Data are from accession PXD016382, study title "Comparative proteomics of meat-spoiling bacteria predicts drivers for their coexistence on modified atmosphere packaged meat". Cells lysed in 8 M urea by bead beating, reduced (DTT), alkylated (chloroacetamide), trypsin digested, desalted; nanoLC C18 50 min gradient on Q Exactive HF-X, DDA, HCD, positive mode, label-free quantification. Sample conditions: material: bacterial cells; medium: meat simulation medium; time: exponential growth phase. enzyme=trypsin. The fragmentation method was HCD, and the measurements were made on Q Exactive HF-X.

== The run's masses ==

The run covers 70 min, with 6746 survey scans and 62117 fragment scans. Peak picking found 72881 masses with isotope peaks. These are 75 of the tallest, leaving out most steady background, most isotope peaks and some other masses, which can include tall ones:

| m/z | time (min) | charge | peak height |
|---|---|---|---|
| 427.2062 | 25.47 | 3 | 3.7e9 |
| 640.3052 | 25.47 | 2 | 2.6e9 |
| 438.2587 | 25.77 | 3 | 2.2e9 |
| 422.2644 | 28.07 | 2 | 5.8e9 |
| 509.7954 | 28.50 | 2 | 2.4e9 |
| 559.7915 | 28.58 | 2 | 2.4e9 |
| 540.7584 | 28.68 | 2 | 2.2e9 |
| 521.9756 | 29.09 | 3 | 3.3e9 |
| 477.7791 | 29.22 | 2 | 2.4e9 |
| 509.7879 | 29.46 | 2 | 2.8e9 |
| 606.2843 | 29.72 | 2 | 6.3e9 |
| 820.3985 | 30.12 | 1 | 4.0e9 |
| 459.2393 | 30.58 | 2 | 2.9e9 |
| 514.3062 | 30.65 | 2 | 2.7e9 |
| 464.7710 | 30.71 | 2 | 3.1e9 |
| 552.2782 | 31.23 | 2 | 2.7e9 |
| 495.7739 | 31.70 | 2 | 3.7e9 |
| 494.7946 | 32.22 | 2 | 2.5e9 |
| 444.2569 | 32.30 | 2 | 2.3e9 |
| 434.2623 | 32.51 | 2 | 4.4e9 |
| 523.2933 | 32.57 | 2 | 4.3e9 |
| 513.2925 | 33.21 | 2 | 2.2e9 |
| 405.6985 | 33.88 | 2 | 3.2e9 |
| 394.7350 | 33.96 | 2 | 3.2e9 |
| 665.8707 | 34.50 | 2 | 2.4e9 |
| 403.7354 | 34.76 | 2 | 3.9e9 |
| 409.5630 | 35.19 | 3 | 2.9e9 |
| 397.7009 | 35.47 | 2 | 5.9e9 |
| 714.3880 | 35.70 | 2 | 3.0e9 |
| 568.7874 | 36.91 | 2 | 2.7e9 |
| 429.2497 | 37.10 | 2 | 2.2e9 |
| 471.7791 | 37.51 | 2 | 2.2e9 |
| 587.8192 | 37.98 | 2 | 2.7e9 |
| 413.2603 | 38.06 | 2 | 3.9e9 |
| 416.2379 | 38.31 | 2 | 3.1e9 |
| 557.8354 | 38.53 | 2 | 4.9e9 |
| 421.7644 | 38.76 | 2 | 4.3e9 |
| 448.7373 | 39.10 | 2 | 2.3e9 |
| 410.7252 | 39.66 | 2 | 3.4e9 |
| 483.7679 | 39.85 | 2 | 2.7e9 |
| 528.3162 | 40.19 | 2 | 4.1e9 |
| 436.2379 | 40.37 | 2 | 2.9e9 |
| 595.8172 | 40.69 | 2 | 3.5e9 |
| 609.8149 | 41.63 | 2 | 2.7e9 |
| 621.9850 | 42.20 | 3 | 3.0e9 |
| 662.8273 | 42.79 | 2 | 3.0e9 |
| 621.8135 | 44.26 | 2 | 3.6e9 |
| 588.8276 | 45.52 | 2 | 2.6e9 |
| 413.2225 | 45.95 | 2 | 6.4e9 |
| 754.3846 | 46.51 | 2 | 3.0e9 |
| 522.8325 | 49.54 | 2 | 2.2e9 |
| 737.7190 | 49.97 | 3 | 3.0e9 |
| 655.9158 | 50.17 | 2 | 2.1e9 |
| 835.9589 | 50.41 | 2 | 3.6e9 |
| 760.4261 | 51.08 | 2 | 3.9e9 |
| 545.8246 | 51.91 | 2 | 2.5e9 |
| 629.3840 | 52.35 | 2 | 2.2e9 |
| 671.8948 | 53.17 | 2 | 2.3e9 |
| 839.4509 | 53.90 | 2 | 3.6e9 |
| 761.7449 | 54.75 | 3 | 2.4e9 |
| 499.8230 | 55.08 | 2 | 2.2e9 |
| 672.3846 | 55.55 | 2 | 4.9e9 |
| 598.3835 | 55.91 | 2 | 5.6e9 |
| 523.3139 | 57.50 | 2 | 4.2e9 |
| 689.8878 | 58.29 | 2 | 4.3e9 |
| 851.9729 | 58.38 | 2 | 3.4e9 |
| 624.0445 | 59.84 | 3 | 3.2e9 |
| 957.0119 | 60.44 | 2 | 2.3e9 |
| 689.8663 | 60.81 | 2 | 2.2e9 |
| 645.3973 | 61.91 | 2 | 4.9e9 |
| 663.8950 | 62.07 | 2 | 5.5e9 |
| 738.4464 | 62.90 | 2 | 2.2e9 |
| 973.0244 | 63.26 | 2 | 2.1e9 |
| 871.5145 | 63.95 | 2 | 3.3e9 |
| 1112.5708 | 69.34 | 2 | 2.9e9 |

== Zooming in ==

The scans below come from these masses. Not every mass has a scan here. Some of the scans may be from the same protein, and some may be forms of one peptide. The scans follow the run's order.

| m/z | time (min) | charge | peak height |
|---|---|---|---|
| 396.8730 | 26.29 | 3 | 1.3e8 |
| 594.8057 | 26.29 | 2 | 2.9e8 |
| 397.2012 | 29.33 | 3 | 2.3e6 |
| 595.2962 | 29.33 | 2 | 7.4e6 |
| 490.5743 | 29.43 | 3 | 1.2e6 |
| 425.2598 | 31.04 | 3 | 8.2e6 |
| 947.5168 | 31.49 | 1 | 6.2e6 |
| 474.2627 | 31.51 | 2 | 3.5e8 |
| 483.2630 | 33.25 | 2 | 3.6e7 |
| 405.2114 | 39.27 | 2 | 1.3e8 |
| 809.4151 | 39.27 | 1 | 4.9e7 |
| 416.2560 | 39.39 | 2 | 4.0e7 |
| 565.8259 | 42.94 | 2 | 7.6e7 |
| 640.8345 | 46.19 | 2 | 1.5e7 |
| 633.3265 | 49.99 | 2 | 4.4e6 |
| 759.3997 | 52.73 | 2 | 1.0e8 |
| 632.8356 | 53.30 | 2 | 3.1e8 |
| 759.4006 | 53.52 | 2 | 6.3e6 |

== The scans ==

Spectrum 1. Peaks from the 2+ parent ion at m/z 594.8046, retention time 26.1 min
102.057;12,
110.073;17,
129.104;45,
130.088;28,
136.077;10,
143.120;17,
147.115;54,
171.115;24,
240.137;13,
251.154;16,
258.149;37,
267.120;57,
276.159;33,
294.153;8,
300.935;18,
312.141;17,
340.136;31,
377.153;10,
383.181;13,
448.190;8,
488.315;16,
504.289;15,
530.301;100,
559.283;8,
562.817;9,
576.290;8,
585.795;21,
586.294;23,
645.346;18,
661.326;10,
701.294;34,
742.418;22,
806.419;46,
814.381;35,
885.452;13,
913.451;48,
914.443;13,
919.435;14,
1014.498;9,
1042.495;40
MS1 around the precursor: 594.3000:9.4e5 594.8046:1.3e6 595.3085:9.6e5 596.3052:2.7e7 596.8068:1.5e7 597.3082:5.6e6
Plausible peptides:
1) NADREDLVEK (fairly confident, 90%)
Source protein: Aspartyl-tRNA amidotransferase (CKN69_09715, A0A2R7ZZX7)
Annotation:
- 102.057: imm. E
- 129.104: y1-18
- 130.088: y1-17
- 147.115: y1
- 258.149: y2-18
- 276.159: y2
- 488.315: y4
- 585.795: precursor-18^2+
- 586.294: precursor-17^2+
- 701.294: b6
- 814.381: b7
- 885.452: a8
- 913.451: b8
- 1014.498: a9
- 1042.495: b9

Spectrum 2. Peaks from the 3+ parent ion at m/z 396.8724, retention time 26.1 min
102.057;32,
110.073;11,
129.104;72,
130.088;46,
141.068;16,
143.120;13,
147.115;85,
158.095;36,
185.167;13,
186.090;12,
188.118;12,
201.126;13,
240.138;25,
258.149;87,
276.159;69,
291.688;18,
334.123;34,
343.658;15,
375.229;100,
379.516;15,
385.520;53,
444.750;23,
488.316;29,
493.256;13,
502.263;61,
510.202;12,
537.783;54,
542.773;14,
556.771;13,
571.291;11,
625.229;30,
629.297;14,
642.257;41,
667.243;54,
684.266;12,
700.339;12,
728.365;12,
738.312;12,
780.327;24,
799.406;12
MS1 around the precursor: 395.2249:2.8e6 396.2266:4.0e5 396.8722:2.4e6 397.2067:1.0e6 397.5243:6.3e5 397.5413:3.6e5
Same neutral mass as scan 1, in a different charge state and at about the same time. The peaks in common include that scan's y1, y2 and y4.
Plausible peptides:
1) NADREDLVEK (confident, 99%)
Source protein: Aspartyl-tRNA amidotransferase (CKN69_09715, A0A2R7ZZX7)
Annotation:
- 102.057: imm. E
- 129.104: y1-18
- 130.088: y1-17
- 147.115: y1
- 158.095: a2
- 186.090: b2
- 188.118: y3^2+
- 258.149: y2-18
- 276.159: y2
- 375.229: y3
- 444.750: y7^2+
- 488.316: y4
- 493.256: y8-18^2+
- 502.263: y8^2+
- 537.783: y9^2+
- 684.266: b6-17

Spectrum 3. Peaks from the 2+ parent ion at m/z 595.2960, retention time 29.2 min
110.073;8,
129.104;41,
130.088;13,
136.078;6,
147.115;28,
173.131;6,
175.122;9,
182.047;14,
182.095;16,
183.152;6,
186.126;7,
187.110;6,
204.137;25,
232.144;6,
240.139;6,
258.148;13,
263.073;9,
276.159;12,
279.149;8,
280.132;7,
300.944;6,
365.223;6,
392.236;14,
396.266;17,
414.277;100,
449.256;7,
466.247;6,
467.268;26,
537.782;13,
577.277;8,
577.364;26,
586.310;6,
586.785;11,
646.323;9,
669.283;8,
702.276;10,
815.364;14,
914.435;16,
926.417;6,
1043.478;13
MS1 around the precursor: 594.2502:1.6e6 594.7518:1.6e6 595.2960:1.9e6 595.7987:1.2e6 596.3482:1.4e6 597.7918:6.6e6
Compared with scan 2, this peptide measures about 0.98 Da heavier. The peaks in common include scan 2's y1, y2 and y9^2+.
Plausible peptides:
1) N(deam)ADREDLVEK (confident, 99%)
Source protein: Aspartyl-tRNA amidotransferase (CKN69_09715, A0A2R7ZZX7)
Annotation:
- 129.104: y1-18
- 130.088: y1-17
- 147.115: y1
- 258.148: y2-18
- 276.159: y2
- 537.782: y9^2+
- 586.785: precursor-17^2+
- 702.276: b6
- 815.364: b7
- 914.435: b8
- 1043.478: b9

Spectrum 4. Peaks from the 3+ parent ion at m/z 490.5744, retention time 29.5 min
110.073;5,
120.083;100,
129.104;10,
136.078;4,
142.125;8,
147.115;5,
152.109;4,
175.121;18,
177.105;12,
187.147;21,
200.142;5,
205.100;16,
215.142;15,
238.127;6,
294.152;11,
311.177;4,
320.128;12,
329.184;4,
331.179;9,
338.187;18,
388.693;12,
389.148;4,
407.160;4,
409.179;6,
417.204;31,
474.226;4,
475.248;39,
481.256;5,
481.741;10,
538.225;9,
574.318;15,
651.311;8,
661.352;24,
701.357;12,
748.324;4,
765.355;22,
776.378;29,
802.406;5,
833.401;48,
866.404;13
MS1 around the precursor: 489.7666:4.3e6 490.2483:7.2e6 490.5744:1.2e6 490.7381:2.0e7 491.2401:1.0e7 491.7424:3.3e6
Plausible peptides:
1) (ac)-M(ox)SLLTTLNEDM(ox)K (fairly confident, 90%)
Source protein: Aspartyl-tRNA amidotransferase (CKN69_09715, A0A2R7ZZX7)
Annotation:
- 129.104: y1-18
- 147.115: y1
- 294.152: y2
- 409.179: y3
- 474.226: y4-64
- 538.225: y4
- 701.357: y6-64
- 748.324: y6-17
- 765.355: y6
- 802.406: y7-64
- 866.404: y7

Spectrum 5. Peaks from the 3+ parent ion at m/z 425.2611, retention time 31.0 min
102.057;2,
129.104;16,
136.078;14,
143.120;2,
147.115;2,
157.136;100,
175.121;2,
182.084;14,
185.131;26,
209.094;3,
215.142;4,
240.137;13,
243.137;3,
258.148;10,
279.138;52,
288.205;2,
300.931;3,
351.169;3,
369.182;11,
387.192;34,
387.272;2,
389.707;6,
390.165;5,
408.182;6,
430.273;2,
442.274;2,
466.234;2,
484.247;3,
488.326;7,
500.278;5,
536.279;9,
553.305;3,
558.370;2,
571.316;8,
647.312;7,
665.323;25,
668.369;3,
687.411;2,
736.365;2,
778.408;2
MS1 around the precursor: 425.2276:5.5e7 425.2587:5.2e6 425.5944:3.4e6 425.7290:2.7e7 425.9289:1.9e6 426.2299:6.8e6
Plausible peptides:
1) AKDKETLTVIR (leaning, 70%)
Source protein: Aspartyl-tRNA amidotransferase (CKN69_09715, A0A2R7ZZX7), if the peptide is right
Annotation:
- 102.057: imm. E
- 175.121: y1
- 288.205: y2
- 387.272: y3
- 488.326: y4

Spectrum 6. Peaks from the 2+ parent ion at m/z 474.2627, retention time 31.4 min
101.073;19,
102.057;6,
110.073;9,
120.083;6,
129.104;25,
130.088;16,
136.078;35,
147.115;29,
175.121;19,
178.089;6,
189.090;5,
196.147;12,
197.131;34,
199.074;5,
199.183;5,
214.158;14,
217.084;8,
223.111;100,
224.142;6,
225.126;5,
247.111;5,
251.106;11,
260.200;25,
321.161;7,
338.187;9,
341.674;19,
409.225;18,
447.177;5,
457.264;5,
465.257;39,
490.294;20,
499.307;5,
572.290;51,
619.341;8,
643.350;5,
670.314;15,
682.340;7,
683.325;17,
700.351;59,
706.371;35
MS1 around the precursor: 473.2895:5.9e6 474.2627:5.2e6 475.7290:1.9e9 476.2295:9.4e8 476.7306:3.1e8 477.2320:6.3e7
Plausible peptides:
1) QLSETEIK (confident, 99%)
Source protein: Aspartyl-tRNA amidotransferase (CKN69_09715, A0A2R7ZZX7)
Annotation:
- 101.073: a1
- 102.057: imm. E
- 129.104: y1-18
- 130.088: y1-17
- 147.115: y1
- 214.158: a2
- 224.142: b2-18
- 225.126: b2-17
- 260.200: y2
- 447.177: internal-SETE
- 465.257: precursor-18^2+
- 490.294: y4
- 619.341: y5
- 670.314: b6-18
- 706.371: y6

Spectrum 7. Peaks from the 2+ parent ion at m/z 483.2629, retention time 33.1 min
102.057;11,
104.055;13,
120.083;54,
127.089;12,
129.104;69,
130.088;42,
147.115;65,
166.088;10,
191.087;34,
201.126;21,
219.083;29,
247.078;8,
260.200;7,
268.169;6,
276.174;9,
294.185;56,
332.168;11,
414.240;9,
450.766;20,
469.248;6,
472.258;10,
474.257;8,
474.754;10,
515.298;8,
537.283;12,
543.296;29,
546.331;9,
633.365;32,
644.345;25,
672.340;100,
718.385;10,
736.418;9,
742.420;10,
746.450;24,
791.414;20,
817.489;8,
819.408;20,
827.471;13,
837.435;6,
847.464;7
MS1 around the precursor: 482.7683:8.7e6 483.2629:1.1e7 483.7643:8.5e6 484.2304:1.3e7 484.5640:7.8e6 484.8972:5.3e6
Plausible peptides:
1) RDSLAEFK (confident, 99%)
Source protein: Aspartyl-tRNA amidotransferase (CKN69_09715, A0A2R7ZZX7)
Annotation:
- 102.057: imm. E
- 120.083: imm. F
- 129.104: y1-18
- 130.088: y1-17
- 147.115: y1
- 201.126: internal-SL
- 276.174: y2-18
- 294.185: y2
- 472.258: b4
- 474.257: precursor-18^2+
- 474.754: precursor-17^2+
- 515.298: a5
- 543.296: b5
- 644.345: a6
- 672.340: b6
- 791.414: a7
- 819.408: b7

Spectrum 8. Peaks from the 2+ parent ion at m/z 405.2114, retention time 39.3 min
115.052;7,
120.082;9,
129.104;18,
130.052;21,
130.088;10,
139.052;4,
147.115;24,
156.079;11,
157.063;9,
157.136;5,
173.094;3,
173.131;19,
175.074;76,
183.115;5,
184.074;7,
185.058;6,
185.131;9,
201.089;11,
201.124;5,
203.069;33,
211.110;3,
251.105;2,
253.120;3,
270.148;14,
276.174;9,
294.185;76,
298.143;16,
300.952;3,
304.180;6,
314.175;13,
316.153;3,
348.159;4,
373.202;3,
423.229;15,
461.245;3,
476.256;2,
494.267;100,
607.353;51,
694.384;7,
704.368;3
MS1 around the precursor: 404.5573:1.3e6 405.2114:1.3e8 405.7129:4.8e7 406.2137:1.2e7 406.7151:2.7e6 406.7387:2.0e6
Relative to scan 7, the neutral mass is about 156.10 Da lighter. The peaks in common include scan 7's y1 and y2. Moved by the same mass: scan 7's b4 to 316.153 (b3 here).
Plausible peptides:
1) DSLAEFK (confident, 99%)
Source protein: Aspartyl-tRNA amidotransferase (CKN69_09715, A0A2R7ZZX7)
Annotation:
- 120.082: imm. F
- 129.104: y1-18
- 130.088: y1-17
- 147.115: y1
- 157.136: internal-LA-28
- 173.094: internal-AE-28
- 173.131: internal-SL-28
- 175.074: a2
- 183.115: internal-SL-18
- 185.058: b2-18
- 185.131: internal-LA
- 201.089: internal-AE
- 201.124: internal-SL
- 203.069: b2
- 276.174: y2-18
- 294.185: y2
- 298.143: b3-18
- 304.180: y5^2+
- 314.175: internal-LAE
- 316.153: b3
- 348.159: internal-AEF
- 423.229: y3
- 461.245: internal-LAEF
- 476.256: y4-18
- 494.267: y4
- 607.353: y5
- 694.384: y6

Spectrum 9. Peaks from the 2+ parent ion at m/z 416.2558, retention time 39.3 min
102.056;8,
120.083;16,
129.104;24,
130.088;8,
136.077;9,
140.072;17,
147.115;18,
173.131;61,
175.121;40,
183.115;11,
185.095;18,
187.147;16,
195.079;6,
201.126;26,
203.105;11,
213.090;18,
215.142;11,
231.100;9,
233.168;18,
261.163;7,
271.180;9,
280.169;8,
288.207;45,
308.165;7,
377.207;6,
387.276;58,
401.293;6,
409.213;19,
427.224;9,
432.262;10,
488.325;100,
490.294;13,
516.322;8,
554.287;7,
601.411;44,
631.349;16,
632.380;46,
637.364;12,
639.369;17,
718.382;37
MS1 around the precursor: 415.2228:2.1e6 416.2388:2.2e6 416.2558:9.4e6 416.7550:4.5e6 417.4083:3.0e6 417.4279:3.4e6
Plausible peptides:
1) ETLTVIR (confident, 99%)
Source protein: Aspartyl-tRNA amidotransferase (CKN69_09715, A0A2R7ZZX7)
Annotation:
- 102.056: a1
- 173.131: internal-TV-28
- 175.121: y1
- 183.115: internal-TV-18
- 187.147: internal-TL-28
- 201.126: internal-TV
- 203.105: a2
- 213.090: b2-18
- 215.142: internal-TL
- 231.100: b2
- 271.180: y2-17
- 288.207: y2
- 387.276: y3
- 427.224: b4-18
- 488.325: y4
- 601.411: y5

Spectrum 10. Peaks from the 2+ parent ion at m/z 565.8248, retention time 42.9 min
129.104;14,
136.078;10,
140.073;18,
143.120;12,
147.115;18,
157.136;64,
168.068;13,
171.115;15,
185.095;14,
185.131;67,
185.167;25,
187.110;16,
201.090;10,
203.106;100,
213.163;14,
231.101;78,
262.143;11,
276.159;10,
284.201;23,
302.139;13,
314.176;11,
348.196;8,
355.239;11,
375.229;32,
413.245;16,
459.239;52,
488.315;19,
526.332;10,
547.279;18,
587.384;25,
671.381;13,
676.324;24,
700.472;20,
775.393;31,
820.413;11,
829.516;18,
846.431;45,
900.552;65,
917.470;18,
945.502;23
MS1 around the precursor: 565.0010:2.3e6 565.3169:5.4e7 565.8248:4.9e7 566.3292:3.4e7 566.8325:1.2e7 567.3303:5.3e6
Plausible peptides:
1) TEAEIVIVEK (confident, 99%)
Source protein: Aspartyl-tRNA amidotransferase (CKN69_09715, A0A2R7ZZX7)
Annotation:
- 129.104: y1-18
- 147.115: y1
- 203.106: a2
- 231.101: b2
- 276.159: y2
- 302.139: b3
- 314.176: internal-AEI
- 375.229: y3
- 413.245: internal-AEIV
- 488.315: y4
- 587.384: y5
- 700.472: y6
- 829.516: y7
- 900.552: y8
Likely co-fragmented peptide: ALVAVEGDIDK (2+), giving b2 185.131, y2 262.143, b3 284.201, b4 355.239, y5 547.279, y6 676.324, y7 775.393, y8 846.431, y9 945.502

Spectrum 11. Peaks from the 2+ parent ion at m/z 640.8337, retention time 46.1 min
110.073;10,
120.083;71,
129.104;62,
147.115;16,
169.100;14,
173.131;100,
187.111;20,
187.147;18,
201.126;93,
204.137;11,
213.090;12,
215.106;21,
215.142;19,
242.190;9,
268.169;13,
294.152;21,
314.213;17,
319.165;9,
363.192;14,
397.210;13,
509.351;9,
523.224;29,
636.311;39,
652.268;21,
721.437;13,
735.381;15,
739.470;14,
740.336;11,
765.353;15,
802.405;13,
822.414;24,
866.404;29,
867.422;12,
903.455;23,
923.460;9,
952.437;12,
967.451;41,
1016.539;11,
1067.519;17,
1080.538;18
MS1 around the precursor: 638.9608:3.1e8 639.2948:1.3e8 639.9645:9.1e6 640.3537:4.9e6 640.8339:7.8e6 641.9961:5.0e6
Relative to scan 4, this peptide measures about 189.05 Da lighter. Recurring here: that scan's y1, y2, y6 and y7.
Plausible peptides:
1) SLLTTLNEDM(ox)K (confident, 98%)
Source protein: Aspartyl-tRNA amidotransferase (CKN69_09715, A0A2R7ZZX7)
Annotation:
- 129.104: y1-18
- 147.115: y1
- 173.131: a2
- 201.126: b2
- 294.152: y2
- 314.213: b3
- 652.268: y5
- 765.353: y6
- 802.405: y7-64
- 866.404: y7
- 903.455: y8-64
- 967.451: y8
- 1016.539: y9-64
- 1080.538: y9

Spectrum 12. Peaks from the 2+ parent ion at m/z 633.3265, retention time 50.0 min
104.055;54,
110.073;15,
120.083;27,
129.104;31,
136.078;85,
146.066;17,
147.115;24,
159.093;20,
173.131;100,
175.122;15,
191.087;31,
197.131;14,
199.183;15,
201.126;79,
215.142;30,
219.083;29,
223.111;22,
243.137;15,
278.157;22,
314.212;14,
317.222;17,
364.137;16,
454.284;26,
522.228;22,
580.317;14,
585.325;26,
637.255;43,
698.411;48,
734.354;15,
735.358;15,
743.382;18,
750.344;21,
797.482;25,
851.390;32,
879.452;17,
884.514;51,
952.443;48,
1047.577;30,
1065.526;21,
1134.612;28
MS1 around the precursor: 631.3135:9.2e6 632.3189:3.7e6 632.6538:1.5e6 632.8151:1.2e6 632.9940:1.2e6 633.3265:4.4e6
Relative to scan 11, the neutral mass is about 15.01 Da lighter. The peaks in common include scan 11's b2, b3 and y1. Shifted by that mass: that scan's y5 to 637.255, y6 to 750.344, y7 to 851.390, y8 to 952.443, y9 to 1065.526.
Plausible peptides:
1) SLLTTLN(deam)EDMK (confident, 99%)
Source protein: Aspartyl-tRNA amidotransferase (CKN69_09715, A0A2R7ZZX7)
Annotation:
- 104.055: imm. M
- 129.104: y1-18
- 147.115: y1
- 173.131: a2
- 197.131: internal-LT-18
- 201.126: b2
- 215.142: internal-LT
- 278.157: y2
- 314.212: b3
- 522.228: y4
- 637.255: y5
- 750.344: y6
- 851.390: y7
- 952.443: y8
- 1065.526: y9

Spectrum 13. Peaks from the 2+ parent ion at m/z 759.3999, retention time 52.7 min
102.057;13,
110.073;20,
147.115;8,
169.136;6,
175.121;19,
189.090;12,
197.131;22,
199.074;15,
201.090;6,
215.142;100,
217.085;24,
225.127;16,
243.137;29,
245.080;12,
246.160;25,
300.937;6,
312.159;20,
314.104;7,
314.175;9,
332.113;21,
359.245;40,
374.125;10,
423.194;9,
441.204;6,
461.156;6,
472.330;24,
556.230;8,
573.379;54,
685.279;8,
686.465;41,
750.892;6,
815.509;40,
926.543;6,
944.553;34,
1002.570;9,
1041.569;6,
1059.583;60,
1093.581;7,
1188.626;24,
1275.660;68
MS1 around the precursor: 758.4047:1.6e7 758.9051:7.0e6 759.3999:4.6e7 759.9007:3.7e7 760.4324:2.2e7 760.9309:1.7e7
Plausible peptides:
1) ELSEDEELTILAR (confident, 99%)
Source protein: Aspartyl-tRNA amidotransferase (CKN69_09715, A0A2R7ZZX7)
Annotation:
- 102.057: a1
- 175.121: y1
- 189.090: internal-SE-28
- 199.074: internal-SE-18
- 215.142: a2
- 217.085: internal-SE
- 225.127: b2-18
- 243.137: b2
- 245.080: internal-ED
- 246.160: y2
- 312.159: b3-18
- 314.104: internal-SED-18
- 332.113: internal-SED
- 359.245: y3
- 374.125: internal-EDE
- 441.204: b4-18
- 461.156: internal-SEDE
- 472.330: y4
- 556.230: b5-18
- 573.379: y5
- 685.279: b6-18
- 686.465: y6
- 750.892: precursor-17^2+
- 815.509: y7
- 926.543: y8-18
- 944.553: y8
- 1041.569: y9-18
- 1059.583: y9
- 1188.626: y10
- 1275.660: y11

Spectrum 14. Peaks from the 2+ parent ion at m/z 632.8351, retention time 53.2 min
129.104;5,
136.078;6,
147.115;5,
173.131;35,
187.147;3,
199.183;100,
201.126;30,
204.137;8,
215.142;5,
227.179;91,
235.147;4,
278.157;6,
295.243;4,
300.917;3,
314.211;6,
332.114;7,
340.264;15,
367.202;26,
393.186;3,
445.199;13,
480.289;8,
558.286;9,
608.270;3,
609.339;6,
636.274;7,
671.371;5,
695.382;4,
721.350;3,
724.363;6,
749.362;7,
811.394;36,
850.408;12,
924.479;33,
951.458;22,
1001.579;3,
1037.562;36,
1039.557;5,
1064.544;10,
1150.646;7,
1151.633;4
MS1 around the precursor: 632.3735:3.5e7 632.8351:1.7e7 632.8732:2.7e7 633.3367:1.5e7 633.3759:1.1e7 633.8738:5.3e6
Compared with scan 12, the neutral mass is about 0.98 Da lighter. Recurring here: that scan's b2, b3, y1 and y2. Moved by the same mass: that scan's y5 to 636.274, y6 to 749.362, y7 to 850.408, y8 to 951.458, y9 to 1064.544.
Plausible peptides:
1) SLLTTLNEDMK (confident, 99%)
Source protein: Aspartyl-tRNA amidotransferase (CKN69_09715, A0A2R7ZZX7)
Annotation:
- 129.104: y1-18
- 147.115: y1
- 173.131: a2
- 201.126: b2
- 278.157: y2
- 314.211: b3
- 393.186: y3
- 636.274: y5
- 749.362: y6
- 850.408: y7
- 951.458: y8
- 1064.544: y9
Likely co-fragmented peptide: ILIISDEIYGK (2+), giving y2 204.137, b2 227.179, b3 340.264, y3 367.202, y4 480.289, y6 724.363, y7 811.394, y8 924.479, y9 1037.562, y10 1150.646

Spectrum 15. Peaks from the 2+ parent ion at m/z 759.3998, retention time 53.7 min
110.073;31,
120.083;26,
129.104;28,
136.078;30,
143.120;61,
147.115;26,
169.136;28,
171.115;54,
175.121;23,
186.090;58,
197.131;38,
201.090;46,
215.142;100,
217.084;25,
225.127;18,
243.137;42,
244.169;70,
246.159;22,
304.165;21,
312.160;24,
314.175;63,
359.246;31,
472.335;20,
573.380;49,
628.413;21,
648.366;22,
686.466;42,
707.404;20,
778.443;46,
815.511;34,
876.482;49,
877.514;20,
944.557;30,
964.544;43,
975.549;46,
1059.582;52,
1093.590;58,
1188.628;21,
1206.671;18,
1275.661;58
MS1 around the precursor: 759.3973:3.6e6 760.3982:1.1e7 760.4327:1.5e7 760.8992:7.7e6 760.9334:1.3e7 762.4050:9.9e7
The same precursor as scan 13. Shared peaks include that scan's y4, y5, y6, y7, y8, y9, y10 and y11.
Plausible peptides:
1) ELSEDEELTILAR (confident, 99%)
Source protein: Aspartyl-tRNA amidotransferase (CKN69_09715, A0A2R7ZZX7)
Annotation:
- 175.121: y1
- 215.142: a2
- 225.127: b2-18
- 243.137: b2
- 246.159: y2
- 312.160: b3-18
- 359.246: y3
- 472.335: y4
- 573.380: y5
- 686.466: y6
- 815.511: y7
- 944.557: y8
- 1059.582: y9
- 1188.628: y10
- 1275.661: y11

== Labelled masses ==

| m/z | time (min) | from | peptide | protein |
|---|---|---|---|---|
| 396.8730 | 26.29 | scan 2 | NADREDLVEK | Aspartyl-tRNA amidotransferase (A0A2R7ZZX7) |
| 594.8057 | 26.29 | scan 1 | NADREDLVEK | Aspartyl-tRNA amidotransferase (A0A2R7ZZX7) |
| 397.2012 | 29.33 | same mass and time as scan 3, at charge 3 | N(deam)ADREDLVEK | Aspartyl-tRNA amidotransferase (A0A2R7ZZX7) |
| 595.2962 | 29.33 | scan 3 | N(deam)ADREDLVEK | Aspartyl-tRNA amidotransferase (A0A2R7ZZX7) |
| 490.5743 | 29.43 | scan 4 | (ac)-M(ox)SLLTTLNEDM(ox)K | Aspartyl-tRNA amidotransferase (A0A2R7ZZX7) |
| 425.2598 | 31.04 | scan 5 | AKDKETLTVIR (uncertain) | Aspartyl-tRNA amidotransferase (A0A2R7ZZX7), if the peptide is right |
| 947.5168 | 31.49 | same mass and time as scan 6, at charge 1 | QLSETEIK | Aspartyl-tRNA amidotransferase (A0A2R7ZZX7) |
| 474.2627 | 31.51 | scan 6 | QLSETEIK | Aspartyl-tRNA amidotransferase (A0A2R7ZZX7) |
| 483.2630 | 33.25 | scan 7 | RDSLAEFK | Aspartyl-tRNA amidotransferase (A0A2R7ZZX7) |
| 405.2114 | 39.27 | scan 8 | DSLAEFK | Aspartyl-tRNA amidotransferase (A0A2R7ZZX7) |
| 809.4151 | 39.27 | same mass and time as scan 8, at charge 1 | DSLAEFK | Aspartyl-tRNA amidotransferase (A0A2R7ZZX7) |
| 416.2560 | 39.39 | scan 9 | ETLTVIR | Aspartyl-tRNA amidotransferase (A0A2R7ZZX7) |
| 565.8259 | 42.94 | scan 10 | TEAEIVIVEK | Aspartyl-tRNA amidotransferase (A0A2R7ZZX7) |
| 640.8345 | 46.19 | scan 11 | SLLTTLNEDM(ox)K | Aspartyl-tRNA amidotransferase (A0A2R7ZZX7) |
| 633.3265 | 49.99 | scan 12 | SLLTTLN(deam)EDMK | Aspartyl-tRNA amidotransferase (A0A2R7ZZX7) |
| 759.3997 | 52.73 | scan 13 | ELSEDEELTILAR | Aspartyl-tRNA amidotransferase (A0A2R7ZZX7) |
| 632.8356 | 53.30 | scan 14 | SLLTTLNEDMK | Aspartyl-tRNA amidotransferase (A0A2R7ZZX7) |
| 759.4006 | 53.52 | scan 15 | ELSEDEELTILAR | Aspartyl-tRNA amidotransferase (A0A2R7ZZX7) |

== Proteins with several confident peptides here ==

- Scans 1, 2, 3, 4, 6, 7, 8, 9, 10, 11, 12, 13, 14 and 15: 9 peptides of Aspartyl-tRNA amidotransferase (CKN69_09715, A0A2R7ZZX7). These scans cover residues 1-12, 21-27, 43-55, 61-88 and 93-100 of its 147 residues. Scan 5 may belong here too.